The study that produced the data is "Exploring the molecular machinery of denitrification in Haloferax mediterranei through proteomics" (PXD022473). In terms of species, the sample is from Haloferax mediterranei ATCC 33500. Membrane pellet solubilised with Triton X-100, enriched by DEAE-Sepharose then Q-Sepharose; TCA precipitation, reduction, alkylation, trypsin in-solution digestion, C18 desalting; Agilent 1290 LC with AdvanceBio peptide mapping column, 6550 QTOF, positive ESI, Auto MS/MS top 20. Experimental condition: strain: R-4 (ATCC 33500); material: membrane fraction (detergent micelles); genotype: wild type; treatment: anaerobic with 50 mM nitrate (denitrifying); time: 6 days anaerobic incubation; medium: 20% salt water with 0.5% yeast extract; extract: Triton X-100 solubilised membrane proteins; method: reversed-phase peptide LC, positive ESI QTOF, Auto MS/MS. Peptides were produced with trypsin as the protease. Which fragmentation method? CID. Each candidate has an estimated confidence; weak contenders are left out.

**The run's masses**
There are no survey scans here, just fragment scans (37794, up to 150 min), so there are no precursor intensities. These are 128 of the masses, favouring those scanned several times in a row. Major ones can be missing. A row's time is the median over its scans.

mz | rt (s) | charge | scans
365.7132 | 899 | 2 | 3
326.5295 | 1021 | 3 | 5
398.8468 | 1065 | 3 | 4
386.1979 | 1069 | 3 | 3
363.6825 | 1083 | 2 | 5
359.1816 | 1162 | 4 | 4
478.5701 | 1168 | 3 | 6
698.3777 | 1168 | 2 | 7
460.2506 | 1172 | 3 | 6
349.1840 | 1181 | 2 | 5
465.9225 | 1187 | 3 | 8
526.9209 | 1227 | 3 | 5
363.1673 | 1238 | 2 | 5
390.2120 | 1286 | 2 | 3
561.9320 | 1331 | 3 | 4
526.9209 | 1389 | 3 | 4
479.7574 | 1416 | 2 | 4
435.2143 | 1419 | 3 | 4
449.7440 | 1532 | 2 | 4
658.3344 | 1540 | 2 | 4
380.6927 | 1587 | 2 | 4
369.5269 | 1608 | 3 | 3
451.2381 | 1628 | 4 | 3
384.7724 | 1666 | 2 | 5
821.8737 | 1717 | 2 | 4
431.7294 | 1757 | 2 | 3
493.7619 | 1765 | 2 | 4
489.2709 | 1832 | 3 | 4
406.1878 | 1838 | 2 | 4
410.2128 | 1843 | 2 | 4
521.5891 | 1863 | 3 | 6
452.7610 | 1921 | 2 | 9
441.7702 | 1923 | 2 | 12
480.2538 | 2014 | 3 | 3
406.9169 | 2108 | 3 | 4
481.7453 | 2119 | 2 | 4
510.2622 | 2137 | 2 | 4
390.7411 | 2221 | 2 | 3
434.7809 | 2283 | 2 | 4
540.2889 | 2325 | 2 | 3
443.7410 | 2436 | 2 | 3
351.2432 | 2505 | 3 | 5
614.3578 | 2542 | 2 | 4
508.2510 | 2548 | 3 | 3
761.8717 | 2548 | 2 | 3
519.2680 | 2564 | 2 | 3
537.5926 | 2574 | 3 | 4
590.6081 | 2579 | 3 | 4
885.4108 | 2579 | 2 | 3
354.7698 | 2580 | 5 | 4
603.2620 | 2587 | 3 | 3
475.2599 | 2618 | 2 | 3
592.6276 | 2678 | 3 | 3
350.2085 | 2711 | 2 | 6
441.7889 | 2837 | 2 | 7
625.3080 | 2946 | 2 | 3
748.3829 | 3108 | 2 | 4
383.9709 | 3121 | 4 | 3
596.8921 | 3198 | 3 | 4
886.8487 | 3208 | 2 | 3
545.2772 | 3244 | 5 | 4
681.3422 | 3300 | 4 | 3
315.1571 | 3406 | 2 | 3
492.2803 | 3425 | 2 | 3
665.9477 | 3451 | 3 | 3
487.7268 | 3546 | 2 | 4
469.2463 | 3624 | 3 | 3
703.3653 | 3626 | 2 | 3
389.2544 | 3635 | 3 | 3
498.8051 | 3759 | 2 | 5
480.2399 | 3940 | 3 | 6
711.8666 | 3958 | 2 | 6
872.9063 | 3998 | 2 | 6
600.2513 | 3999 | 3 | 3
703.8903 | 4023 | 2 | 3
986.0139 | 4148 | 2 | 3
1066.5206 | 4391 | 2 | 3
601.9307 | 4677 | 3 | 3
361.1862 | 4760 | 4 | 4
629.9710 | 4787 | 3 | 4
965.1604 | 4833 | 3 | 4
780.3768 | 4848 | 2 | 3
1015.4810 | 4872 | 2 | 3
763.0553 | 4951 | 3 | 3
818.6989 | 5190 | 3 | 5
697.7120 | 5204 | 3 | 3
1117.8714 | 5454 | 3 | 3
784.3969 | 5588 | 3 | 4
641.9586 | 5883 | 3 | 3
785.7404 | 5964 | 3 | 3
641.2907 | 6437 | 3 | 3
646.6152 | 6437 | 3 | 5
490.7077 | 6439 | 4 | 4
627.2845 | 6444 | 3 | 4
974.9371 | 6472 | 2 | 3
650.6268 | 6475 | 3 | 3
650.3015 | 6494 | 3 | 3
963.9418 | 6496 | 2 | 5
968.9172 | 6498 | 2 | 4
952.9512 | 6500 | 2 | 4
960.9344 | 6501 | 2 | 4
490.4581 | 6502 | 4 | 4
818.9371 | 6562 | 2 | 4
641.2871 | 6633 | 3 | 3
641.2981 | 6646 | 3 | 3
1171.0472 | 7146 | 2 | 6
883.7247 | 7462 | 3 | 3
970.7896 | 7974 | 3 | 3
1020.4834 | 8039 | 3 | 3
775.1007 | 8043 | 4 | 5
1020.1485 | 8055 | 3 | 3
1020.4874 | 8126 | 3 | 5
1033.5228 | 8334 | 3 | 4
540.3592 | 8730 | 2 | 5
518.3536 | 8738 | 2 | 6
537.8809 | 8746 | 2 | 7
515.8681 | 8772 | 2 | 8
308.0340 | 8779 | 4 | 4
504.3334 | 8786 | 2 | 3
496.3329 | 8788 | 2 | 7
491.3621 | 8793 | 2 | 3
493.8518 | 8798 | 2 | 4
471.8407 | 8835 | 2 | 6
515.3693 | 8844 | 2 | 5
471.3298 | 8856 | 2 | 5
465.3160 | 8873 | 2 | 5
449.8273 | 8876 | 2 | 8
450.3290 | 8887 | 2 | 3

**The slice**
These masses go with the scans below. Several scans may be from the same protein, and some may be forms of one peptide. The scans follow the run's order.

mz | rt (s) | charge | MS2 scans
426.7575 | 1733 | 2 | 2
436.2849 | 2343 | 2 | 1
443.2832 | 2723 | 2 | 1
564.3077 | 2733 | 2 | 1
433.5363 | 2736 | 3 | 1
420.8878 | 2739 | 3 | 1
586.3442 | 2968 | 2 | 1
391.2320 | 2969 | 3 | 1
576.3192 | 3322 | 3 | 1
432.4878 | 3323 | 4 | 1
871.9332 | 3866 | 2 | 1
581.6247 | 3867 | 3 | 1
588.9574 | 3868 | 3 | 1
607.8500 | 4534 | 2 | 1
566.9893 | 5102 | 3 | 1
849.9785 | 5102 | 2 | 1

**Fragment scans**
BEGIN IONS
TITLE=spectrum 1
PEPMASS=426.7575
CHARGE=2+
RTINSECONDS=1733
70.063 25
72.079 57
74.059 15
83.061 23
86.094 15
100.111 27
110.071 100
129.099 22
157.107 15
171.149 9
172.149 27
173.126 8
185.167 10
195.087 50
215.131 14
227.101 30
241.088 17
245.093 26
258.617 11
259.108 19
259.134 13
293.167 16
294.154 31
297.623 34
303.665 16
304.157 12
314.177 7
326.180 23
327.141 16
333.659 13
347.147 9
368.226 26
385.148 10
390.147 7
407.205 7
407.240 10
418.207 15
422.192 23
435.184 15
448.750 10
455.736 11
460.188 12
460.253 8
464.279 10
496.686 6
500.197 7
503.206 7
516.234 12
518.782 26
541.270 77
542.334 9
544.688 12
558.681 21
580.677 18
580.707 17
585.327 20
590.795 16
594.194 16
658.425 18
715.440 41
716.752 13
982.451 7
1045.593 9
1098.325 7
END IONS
Fragment annotation: 658.43: y6 | 715.44: y7 | 195.09: b2 | 294.15: b3 | 407.24: b4 | 157.11: y1-H2O | 542.33: y5-NH3 | 72.08: V immonium | 74.06: T immonium | 86.09: L/I immonium | 110.07: H immonium
Candidate: HGVIGLTR
Confidence in the match: near certain
From: 3-oxoacyl-ACP reductase (fabG3, I3R4S0)

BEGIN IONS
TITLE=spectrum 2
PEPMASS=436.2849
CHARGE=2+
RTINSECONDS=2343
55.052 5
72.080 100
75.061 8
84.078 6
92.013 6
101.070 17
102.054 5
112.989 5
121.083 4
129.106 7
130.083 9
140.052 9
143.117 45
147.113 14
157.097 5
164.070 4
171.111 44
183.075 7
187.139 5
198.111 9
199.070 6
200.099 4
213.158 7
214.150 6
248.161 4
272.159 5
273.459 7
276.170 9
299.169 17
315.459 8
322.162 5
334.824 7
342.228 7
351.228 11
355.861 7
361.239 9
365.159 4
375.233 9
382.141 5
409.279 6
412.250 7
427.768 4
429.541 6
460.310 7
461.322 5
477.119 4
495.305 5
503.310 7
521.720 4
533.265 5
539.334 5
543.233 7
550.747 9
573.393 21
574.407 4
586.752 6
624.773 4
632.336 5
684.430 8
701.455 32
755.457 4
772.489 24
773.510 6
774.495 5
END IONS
Fragment annotation: 147.11: y1 | 248.16: y2 | 361.24: y3 | 460.31: y4 | 573.39: y5 | 701.46: y6 | 351.23: y6^2 | 772.49: y7 | 171.11: b2 | 299.17: b3 | 412.25: b4 | 130.08: y1-NH3 | 684.43: y6-NH3 | 342.23: y6-H2O^2 | 755.46: y7-NH3 | 143.12: a2 | 427.77: prec-NH3^2 | 213.16: internal-IV | 72.08: V immonium | 101.07: Q immonium
Candidate: VAQIVLTK
Confidence in the match: near certain
From: Deoxyuridine 5'-triphosphate nucleotidohydrolase (dcd_2, I3R682)

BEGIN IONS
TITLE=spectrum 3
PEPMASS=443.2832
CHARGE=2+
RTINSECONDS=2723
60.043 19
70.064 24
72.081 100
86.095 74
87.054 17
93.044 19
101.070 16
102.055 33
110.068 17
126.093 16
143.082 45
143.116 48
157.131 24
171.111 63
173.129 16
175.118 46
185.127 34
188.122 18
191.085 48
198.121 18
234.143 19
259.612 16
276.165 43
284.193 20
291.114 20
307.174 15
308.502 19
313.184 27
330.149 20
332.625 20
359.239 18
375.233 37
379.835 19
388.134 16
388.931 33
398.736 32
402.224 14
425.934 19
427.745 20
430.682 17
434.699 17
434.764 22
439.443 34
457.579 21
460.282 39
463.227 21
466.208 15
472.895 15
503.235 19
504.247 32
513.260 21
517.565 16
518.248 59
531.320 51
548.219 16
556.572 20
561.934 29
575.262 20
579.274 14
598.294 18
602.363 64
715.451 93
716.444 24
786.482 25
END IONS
Fragment annotation: 175.12: y1 | 359.24: y3 | 460.28: y4 | 531.32: y5 | 602.36: y6 | 715.45: y7 | 786.48: y8 | 171.11: b2 | 284.19: b3 | 143.12: a2 | 434.76: prec-NH3^2 | 72.08: V immonium | 86.10: L/I immonium
Candidate: VALAATLAR
Confidence in the match: near certain
From: ATPase (HFX_0390, I3R1L6)

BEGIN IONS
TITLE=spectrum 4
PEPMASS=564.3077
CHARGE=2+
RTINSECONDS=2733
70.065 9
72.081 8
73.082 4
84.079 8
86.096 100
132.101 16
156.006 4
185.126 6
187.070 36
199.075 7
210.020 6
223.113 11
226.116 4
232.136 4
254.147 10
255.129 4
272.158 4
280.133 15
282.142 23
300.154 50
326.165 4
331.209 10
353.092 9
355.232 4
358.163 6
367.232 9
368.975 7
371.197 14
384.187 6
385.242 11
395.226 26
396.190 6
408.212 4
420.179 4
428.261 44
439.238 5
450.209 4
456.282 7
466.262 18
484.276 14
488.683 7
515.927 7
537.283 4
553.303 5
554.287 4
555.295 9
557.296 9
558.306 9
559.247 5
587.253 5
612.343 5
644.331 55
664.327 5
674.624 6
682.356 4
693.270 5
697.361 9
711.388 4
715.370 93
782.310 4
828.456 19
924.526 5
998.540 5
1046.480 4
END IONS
Fragment annotation: 232.14: y2 | 331.21: y3 | 428.26: y4 | 557.30: y5 | 644.33: y6 | 715.37: y7 | 828.46: y8 | 187.07: b2 | 300.15: b3 | 484.28: b5 | 697.36: y7-H2O | 924.53: y9-NH3 | 282.14: b3-H2O | 395.23: b4-H2O | 466.26: b5-H2O | 553.30: b6-H2O | 272.16: a3 | 456.28: a5 | 555.30: prec-H2O^2 | 185.13: internal-LA | 254.15: internal-PVG | 355.23: internal-GLLA | 385.24: internal-LLAS | 70.07: P immonium | 72.08: V immonium | 86.10: L/I immonium
Candidate: EGLLASEPVGR
Confidence in the match: near certain
From: 3-oxoacyl-ACP reductase (fabG3, I3R4S0)

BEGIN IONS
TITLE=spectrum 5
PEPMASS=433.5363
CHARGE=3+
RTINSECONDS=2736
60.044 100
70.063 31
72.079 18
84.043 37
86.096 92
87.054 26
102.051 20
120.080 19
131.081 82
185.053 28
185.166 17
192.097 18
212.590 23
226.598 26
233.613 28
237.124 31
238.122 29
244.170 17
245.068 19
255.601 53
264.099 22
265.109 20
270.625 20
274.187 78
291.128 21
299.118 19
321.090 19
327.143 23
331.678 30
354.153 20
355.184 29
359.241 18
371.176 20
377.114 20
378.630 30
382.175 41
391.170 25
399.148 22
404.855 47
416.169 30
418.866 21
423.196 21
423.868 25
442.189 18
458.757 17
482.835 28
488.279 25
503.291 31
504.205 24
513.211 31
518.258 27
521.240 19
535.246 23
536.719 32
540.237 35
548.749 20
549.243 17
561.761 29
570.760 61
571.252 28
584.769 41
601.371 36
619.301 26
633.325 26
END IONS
Fragment annotation: 274.19: y2 | 518.26: y4 | 619.30: y5 | 535.25: y9^2 | 570.76: y10^2 | 561.76: y10-H2O^2 | 60.04: a1 | 131.08: a2 | 72.08: V immonium | 84.04: E-H2O immonium | 86.10: L/I immonium
Candidate: SAALEVATEDVR, carrying a calcium ion in place of two protons (+37.947 Da) at an undetermined site
Confidence in the match: long shot
From: 3-oxoacyl-ACP reductase (fabG3, I3R4S0), if the peptide is right

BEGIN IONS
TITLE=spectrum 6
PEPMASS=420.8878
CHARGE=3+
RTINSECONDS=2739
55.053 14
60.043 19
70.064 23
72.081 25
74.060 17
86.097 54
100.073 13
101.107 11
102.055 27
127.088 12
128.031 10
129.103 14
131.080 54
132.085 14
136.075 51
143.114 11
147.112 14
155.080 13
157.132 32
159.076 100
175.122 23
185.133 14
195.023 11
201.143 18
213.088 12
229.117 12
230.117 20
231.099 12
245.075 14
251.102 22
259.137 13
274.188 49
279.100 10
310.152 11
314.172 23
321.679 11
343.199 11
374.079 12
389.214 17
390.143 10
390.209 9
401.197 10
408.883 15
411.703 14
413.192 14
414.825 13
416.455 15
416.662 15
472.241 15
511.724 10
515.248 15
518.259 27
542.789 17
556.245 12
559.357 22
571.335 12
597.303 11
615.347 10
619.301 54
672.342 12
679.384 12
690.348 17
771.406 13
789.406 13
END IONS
Fragment annotation: 175.12: y1 | 274.19: y2 | 389.21: y3 | 518.26: y4 | 619.30: y5 | 310.15: y5^2 | 690.35: y6 | 789.41: y7 | 159.08: b2 | 230.12: b3 | 343.20: b4 | 472.24: b5 | 672.34: y6-H2O | 771.41: y7-H2O | 542.79: y10-H2O^2 | 131.08: a2 | 213.09: internal-TE-H2O | 229.12: internal-EV | 231.10: internal-TE | 245.08: internal-ED | 314.17: internal-ALE | 72.08: V immonium | 74.06: T immonium | 86.10: L/I immonium | 102.06: E immonium | 132.09: a2 M+1
Candidate: SAALEVATEDVR
Confidence in the match: near certain
From: 3-oxoacyl-ACP reductase (fabG3, I3R4S0)

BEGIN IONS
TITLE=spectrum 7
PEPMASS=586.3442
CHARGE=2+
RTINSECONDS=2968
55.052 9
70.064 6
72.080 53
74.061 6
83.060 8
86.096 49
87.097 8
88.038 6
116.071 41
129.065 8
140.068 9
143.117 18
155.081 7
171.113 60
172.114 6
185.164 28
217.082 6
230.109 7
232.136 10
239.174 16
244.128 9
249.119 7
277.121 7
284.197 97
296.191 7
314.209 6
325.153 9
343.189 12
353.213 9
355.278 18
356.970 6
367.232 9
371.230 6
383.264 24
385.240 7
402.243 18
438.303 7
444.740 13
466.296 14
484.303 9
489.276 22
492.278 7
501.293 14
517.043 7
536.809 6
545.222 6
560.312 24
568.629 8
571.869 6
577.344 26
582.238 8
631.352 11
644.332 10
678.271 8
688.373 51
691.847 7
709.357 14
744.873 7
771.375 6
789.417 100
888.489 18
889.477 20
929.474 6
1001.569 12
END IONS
Fragment annotation: 232.14: y2 | 402.24: y4 | 489.28: y5 | 560.31: y6 | 631.35: y7 | 688.37: y8 | 789.42: y9 | 888.49: y10 | 444.74: y10^2 | 1001.57: y11 | 501.29: y11^2 | 536.81: y12^2 | 171.11: b2 | 284.20: b3 | 383.26: b4 | 492.28: y11-H2O^2 | 466.30: b5-H2O | 143.12: a2 | 577.34: prec-H2O^2 | 129.07: internal-GA | 314.21: internal-LVT | 371.23: internal-LVTG | 72.08: V immonium | 74.06: T immonium | 86.10: L/I immonium
Candidate: VALVTGAASGIGR
Confidence in the match: near certain
From: 3-oxoacyl-ACP reductase (fabG3, I3R4S0)

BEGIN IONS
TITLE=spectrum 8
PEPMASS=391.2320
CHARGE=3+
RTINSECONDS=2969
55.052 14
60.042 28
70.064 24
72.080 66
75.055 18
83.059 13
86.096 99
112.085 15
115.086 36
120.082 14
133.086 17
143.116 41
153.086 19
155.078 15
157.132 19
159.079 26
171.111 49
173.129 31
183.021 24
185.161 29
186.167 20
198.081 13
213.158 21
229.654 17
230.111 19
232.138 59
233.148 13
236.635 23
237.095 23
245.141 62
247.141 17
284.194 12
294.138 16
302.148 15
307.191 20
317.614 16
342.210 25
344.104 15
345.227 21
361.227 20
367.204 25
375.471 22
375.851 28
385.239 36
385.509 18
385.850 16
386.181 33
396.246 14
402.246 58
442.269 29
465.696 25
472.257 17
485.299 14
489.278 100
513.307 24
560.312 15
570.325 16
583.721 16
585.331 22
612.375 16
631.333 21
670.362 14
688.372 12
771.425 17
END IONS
The same neutral mass as scan 7, at another charge and at about the same time. Shared peaks include that scan's b2, b3, y2, y4, y5, y6 and y8.
Fragment annotation: 232.14: y2 | 345.23: y3 | 402.25: y4 | 489.28: y5 | 245.14: y5^2 | 560.31: y6 | 688.37: y8 | 171.11: b2 | 284.19: b3 | 612.38: b7 | 472.26: y5-NH3 | 670.36: y8-H2O | 771.43: y9-H2O | 143.12: a2 | 230.11: internal-TGA | 72.08: V immonium | 86.10: L/I immonium | 112.09: R-NH3 immonium
Candidate: VALVTGAASGIGR
Confidence in the match: near certain
From: 3-oxoacyl-ACP reductase (fabG3, I3R4S0)

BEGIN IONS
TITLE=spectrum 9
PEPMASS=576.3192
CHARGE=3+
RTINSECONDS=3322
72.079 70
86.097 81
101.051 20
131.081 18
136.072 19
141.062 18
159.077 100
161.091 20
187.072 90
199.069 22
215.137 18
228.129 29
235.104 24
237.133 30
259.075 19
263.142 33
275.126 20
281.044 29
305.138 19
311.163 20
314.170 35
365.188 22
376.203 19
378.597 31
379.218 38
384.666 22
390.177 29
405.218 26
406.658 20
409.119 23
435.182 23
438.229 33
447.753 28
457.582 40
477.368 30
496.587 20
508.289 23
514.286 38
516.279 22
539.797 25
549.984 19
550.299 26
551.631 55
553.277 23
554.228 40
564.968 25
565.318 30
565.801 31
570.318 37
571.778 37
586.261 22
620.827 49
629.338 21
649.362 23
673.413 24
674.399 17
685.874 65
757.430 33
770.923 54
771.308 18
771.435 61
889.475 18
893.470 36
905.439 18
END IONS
Fragment annotation: 893.47: y7 | 565.32: y9^2 | 629.34: y10^2 | 685.87: y11^2 | 770.92: y13^2 | 514.29: y13^3 | 187.07: b2 | 620.83: y10-NH3^2 | 159.08: a2 | 570.32: prec-H2O^3 | 72.08: V immonium | 86.10: L/I immonium
Candidate: GEGLLQVHHPIELER
Confidence in the match: very likely
From: Deoxyuridine 5'-triphosphate nucleotidohydrolase (dcd_2, I3R682)

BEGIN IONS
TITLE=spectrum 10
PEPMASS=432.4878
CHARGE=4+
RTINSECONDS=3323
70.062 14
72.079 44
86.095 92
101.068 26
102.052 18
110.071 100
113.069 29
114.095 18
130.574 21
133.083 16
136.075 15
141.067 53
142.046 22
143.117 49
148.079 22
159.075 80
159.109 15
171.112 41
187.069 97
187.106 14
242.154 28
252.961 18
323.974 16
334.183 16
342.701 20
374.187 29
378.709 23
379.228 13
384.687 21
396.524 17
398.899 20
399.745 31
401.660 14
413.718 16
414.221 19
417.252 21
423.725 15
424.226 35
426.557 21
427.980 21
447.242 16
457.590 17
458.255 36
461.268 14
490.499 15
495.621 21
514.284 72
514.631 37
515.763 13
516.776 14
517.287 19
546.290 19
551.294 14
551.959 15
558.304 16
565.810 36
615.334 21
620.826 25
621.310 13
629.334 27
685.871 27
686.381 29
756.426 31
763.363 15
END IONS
Same neutral mass as scan 9, at another charge and at about the same time. Shared peaks include that scan's b2, y10^2, y11^2 and y13^3.
Fragment annotation: 417.25: y3 | 546.29: y4 | 756.43: y6 | 378.71: y6^2 | 447.24: y7^2 | 515.76: y8^2 | 629.33: y10^2 | 685.87: y11^2 | 457.59: y11^3 | 514.28: y13^3 | 187.07: b2 | 620.83: y10-NH3^2 | 159.08: a2 | 427.98: prec-H2O^4 | 143.12: internal-GL-CO | 171.11: internal-GL | 70.06: P immonium | 72.08: V immonium | 86.10: L/I immonium | 110.07: H immonium
Candidate: GEGLLQVHHPIELER
Confidence in the match: near certain
From: Deoxyuridine 5'-triphosphate nucleotidohydrolase (dcd_2, I3R682)

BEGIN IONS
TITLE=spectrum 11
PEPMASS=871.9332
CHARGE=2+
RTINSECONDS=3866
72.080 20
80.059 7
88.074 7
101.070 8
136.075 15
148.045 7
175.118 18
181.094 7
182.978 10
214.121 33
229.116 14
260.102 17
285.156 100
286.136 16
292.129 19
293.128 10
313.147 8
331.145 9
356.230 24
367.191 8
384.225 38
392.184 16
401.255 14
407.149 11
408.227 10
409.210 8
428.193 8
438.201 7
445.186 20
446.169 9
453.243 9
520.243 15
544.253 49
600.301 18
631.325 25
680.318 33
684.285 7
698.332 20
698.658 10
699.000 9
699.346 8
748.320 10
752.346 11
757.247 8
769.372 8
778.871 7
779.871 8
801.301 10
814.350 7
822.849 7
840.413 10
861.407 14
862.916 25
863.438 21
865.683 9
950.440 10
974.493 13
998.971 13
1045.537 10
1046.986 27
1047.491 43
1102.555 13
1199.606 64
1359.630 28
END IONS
Fragment annotation: 175.12: y1 | 631.33: y5 | 861.41: y7 | 974.49: y8 | 1045.54: y9 | 1102.56: y10 | 1199.61: y11 | 600.30: y11^2 | 1359.63: y12 | 680.32: y12^2 | 214.12: b2 | 285.16: b3 | 384.23: b4 | 544.25: b5 | 698.33: b7 | 769.37: b8 | 367.19: b4-NH3 | 752.35: b8-NH3 | 356.23: a4 | 862.92: prec-H2O^2 | 229.12: internal-ID | 331.15: internal-AVC(cam) | 428.19: internal-AVC(cam)P | 445.19: internal-NAVC(cam) | 72.08: V immonium
Candidate: VNAVC(cam)PGAIETPMIDR
Confidence in the match: near certain
From: 3-oxoacyl-ACP reductase (fabG3, I3R4S0)

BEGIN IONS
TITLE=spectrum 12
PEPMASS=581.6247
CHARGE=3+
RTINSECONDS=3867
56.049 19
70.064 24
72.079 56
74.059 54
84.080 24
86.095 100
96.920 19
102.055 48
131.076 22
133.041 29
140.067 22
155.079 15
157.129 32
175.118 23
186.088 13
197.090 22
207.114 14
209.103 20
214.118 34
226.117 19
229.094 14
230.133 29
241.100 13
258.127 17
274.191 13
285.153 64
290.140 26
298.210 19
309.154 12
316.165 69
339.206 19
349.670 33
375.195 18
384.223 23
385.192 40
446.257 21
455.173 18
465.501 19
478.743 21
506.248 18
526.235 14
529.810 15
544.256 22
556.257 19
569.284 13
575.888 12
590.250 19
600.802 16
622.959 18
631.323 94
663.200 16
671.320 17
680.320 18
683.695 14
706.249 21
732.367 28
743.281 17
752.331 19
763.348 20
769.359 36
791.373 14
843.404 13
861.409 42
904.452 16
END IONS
Same neutral mass as scan 11, in a different charge state and at about the same time. Recurring here: scan 11's b3, b4, b5, b8, y1, y5, y7 and y12^2.
Fragment annotation: 175.12: y1 | 290.14: y2 | 631.32: y5 | 316.17: y5^2 | 732.37: y6 | 861.41: y7 | 680.32: y12^2 | 214.12: b2 | 285.15: b3 | 384.22: b4 | 544.26: b5 | 769.36: b8 | 843.40: y7-H2O | 478.74: y8-H2O^2 | 671.32: y12-H2O^2 | 197.09: b2-NH3 | 526.24: b5-H2O | 752.33: b8-NH3 | 155.08: internal-PG | 186.09: internal-NA | 226.12: internal-PGA | 70.06: P immonium | 72.08: V immonium | 74.06: T immonium | 86.10: L/I immonium | 102.06: E immonium | 133.04: C(cam) immonium
Candidate: VNAVC(cam)PGAIETPMIDR
Confidence in the match: near certain
From: 3-oxoacyl-ACP reductase (fabG3, I3R4S0)

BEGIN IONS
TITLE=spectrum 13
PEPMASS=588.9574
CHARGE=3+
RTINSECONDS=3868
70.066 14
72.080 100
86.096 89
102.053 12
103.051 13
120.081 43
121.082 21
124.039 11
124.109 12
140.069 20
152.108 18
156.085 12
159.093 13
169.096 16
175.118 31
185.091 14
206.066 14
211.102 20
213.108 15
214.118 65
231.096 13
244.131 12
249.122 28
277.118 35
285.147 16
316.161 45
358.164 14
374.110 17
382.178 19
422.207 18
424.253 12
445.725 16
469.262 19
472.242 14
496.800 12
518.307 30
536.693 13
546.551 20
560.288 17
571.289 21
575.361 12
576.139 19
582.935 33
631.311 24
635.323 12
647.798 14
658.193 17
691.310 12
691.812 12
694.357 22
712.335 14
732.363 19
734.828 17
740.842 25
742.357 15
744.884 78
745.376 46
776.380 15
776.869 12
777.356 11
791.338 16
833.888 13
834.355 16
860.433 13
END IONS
Fragment annotation: 175.12: y1 | 631.31: y5 | 316.16: y5^2 | 732.36: y6 | 691.31: y12^2 | 740.84: y13^2 | 776.38: y14^2 | 214.12: b2 | 582.94: prec-H2O^3 | 70.07: P immonium | 72.08: V immonium | 86.10: L/I immonium | 691.81: y12^2 M+1
Candidate: VNAVC(cam)PGAIETPMIDR with a sodium ion in place of a proton (+21.982 Da); the site is not settled
Confidence in the match: long shot
From: 3-oxoacyl-ACP reductase (fabG3, I3R4S0), if the peptide is right

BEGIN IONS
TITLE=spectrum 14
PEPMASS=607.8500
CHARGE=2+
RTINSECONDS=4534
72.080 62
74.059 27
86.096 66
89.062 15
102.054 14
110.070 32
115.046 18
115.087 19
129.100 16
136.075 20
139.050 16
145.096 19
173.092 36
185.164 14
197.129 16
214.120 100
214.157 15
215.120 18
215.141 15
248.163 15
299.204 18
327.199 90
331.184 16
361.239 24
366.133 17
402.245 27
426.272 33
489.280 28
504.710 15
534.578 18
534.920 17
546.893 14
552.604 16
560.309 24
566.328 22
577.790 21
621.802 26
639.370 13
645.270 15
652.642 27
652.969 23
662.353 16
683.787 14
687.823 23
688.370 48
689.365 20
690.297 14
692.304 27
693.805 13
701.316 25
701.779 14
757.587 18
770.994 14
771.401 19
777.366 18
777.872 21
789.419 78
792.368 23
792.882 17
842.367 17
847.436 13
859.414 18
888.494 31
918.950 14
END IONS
Relative to scan 8, this peptide measures about 43.01 Da heavier. Recurring here: scan 8's y4, y5, y6 and y8. Shifted by that mass: that scan's b2 to 214.12, b3 to 327.20.
Fragment annotation: 402.25: y4 | 489.28: y5 | 560.31: y6 | 688.37: y8 | 789.42: y9 | 888.49: y10 | 214.12: b2 | 327.20: b3 | 426.27: b4 | 771.40: y9-H2O | 566.33: b6-H2O | 115.09: a1 | 299.20: a3 | 72.08: V immonium | 74.06: T immonium | 86.10: L/I immonium
Candidate: (carb)-VALVTGAASGIGR
Confidence in the match: very likely
From: 3-oxoacyl-ACP reductase (fabG3, I3R4S0)

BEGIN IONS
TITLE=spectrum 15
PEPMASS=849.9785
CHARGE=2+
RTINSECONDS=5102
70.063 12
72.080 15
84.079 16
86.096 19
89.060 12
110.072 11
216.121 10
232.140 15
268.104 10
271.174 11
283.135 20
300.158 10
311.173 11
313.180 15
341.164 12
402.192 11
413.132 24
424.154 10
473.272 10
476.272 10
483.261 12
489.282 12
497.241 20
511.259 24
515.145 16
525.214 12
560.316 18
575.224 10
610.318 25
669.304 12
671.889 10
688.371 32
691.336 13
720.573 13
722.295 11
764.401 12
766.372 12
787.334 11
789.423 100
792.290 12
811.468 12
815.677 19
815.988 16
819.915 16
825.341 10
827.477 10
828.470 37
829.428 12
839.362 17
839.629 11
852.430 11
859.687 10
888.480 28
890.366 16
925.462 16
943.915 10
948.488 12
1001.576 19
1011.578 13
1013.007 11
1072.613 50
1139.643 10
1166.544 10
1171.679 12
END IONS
Against scan 14, this peptide measures about 484.26 Da heavier. The peaks in common include that scan's y5, y6, y8, y9 and y10. Moved by the same mass: scan 14's b3 to 811.47 (b8 here).
Fragment annotation: 232.14: y2 | 489.28: y5 | 560.32: y6 | 688.37: y8 | 789.42: y9 | 888.48: y10 | 1001.58: y11 | 1072.61: y12 | 1171.68: y13 | 671.89: y14^2 | 300.16: b3 | 811.47: b8 | 1011.58: b10 | 1139.64: b12 | 511.26: b5-NH3 | 610.32: b6-NH3 | 72.08: V immonium | 86.10: L/I immonium
Candidate: GIEGK(carb)VALVTGAASGIGR
Confidence in the match: very likely
From: 3-oxoacyl-ACP reductase (fabG3, I3R4S0)

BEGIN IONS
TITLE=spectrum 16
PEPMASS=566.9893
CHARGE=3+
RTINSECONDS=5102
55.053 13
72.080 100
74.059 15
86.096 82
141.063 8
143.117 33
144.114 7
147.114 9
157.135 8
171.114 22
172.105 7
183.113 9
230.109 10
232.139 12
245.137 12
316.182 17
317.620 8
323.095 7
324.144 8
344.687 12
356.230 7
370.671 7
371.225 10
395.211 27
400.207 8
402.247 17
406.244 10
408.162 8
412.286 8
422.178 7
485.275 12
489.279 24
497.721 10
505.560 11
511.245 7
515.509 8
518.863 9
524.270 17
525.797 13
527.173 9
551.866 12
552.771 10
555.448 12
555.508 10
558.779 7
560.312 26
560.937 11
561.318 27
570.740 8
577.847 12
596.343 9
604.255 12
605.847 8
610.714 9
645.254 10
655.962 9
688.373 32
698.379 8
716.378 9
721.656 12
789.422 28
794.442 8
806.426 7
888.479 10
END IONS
Same neutral mass as scan 15, in a different charge state and at about the same time. Shared peaks include scan 15's y2, y5, y6, y8, y9 and y10.
Fragment annotation: 232.14: y2 | 402.25: y4 | 489.28: y5 | 560.31: y6 | 316.18: y7^2 | 688.37: y8 | 344.69: y8^2 | 789.42: y9 | 395.21: y9^2 | 888.48: y10 | 171.11: b2 | 698.38: b7 | 406.24: b8^2 | 605.85: b13^2 | 511.25: b5-NH3 | 794.44: b8-NH3 | 525.80: b11-H2O^2 | 143.12: a2 | 561.32: prec-NH3^3 | 72.08: V immonium | 74.06: T immonium | 86.10: L/I immonium
Candidate: GIEGK(carb)VALVTGAASGIGR
Confidence in the match: very likely
From: 3-oxoacyl-ACP reductase (fabG3, I3R4S0)

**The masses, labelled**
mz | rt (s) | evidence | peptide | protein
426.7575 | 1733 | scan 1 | HGVIGLTR | fabG3
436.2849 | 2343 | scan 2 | VAQIVLTK | Deoxyuridine 5'-triphosphate nucleotidohydrolase (I3R682)
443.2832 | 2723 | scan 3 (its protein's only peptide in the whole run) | VALAATLAR | ATPase (I3R1L6) (rests on one peptide)
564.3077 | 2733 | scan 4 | EGLLASEPVGR | fabG3
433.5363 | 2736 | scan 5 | SAALEVATEDVR, carrying a calcium ion in place of two protons (+37.947 Da) at an undetermined site (only a guess) | fabG3, if the peptide is right
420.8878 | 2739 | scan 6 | SAALEVATEDVR | fabG3
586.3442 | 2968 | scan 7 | VALVTGAASGIGR | fabG3
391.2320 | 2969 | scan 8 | VALVTGAASGIGR | fabG3
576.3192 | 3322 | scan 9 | GEGLLQVHHPIELER | Deoxyuridine 5'-triphosphate nucleotidohydrolase (I3R682)
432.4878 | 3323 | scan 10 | GEGLLQVHHPIELER | Deoxyuridine 5'-triphosphate nucleotidohydrolase (I3R682)
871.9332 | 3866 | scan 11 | VNAVC(cam)PGAIETPMIDR | fabG3
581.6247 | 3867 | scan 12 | VNAVC(cam)PGAIETPMIDR | fabG3
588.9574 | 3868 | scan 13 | VNAVC(cam)PGAIETPMIDR + a sodium ion in place of a proton (+21.982 Da) (site open) (only a guess) | fabG3, if the peptide is right
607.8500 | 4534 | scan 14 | (carb)-VALVTGAASGIGR | fabG3
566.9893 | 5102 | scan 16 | GIEGK(carb)VALVTGAASGIGR | fabG3
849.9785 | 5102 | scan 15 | GIEGK(carb)VALVTGAASGIGR | fabG3

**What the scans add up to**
- Scans 1, 4, 6, 7, 8, 11, 12, 14, 15 and 16: 6 peptides of 3-oxoacyl-ACP reductase (fabG3, I3R4S0). These scans cover residues 3-20, 161-196 and 206-216 of its 252 residues. Scans 5 and 13 may belong here too.
- Scans 2, 9 and 10: 2 peptides of Deoxyuridine 5'-triphosphate nucleotidohydrolase (dcd_2, I3R682). These scans cover residues 115-129 and 133-140 of its 160 residues.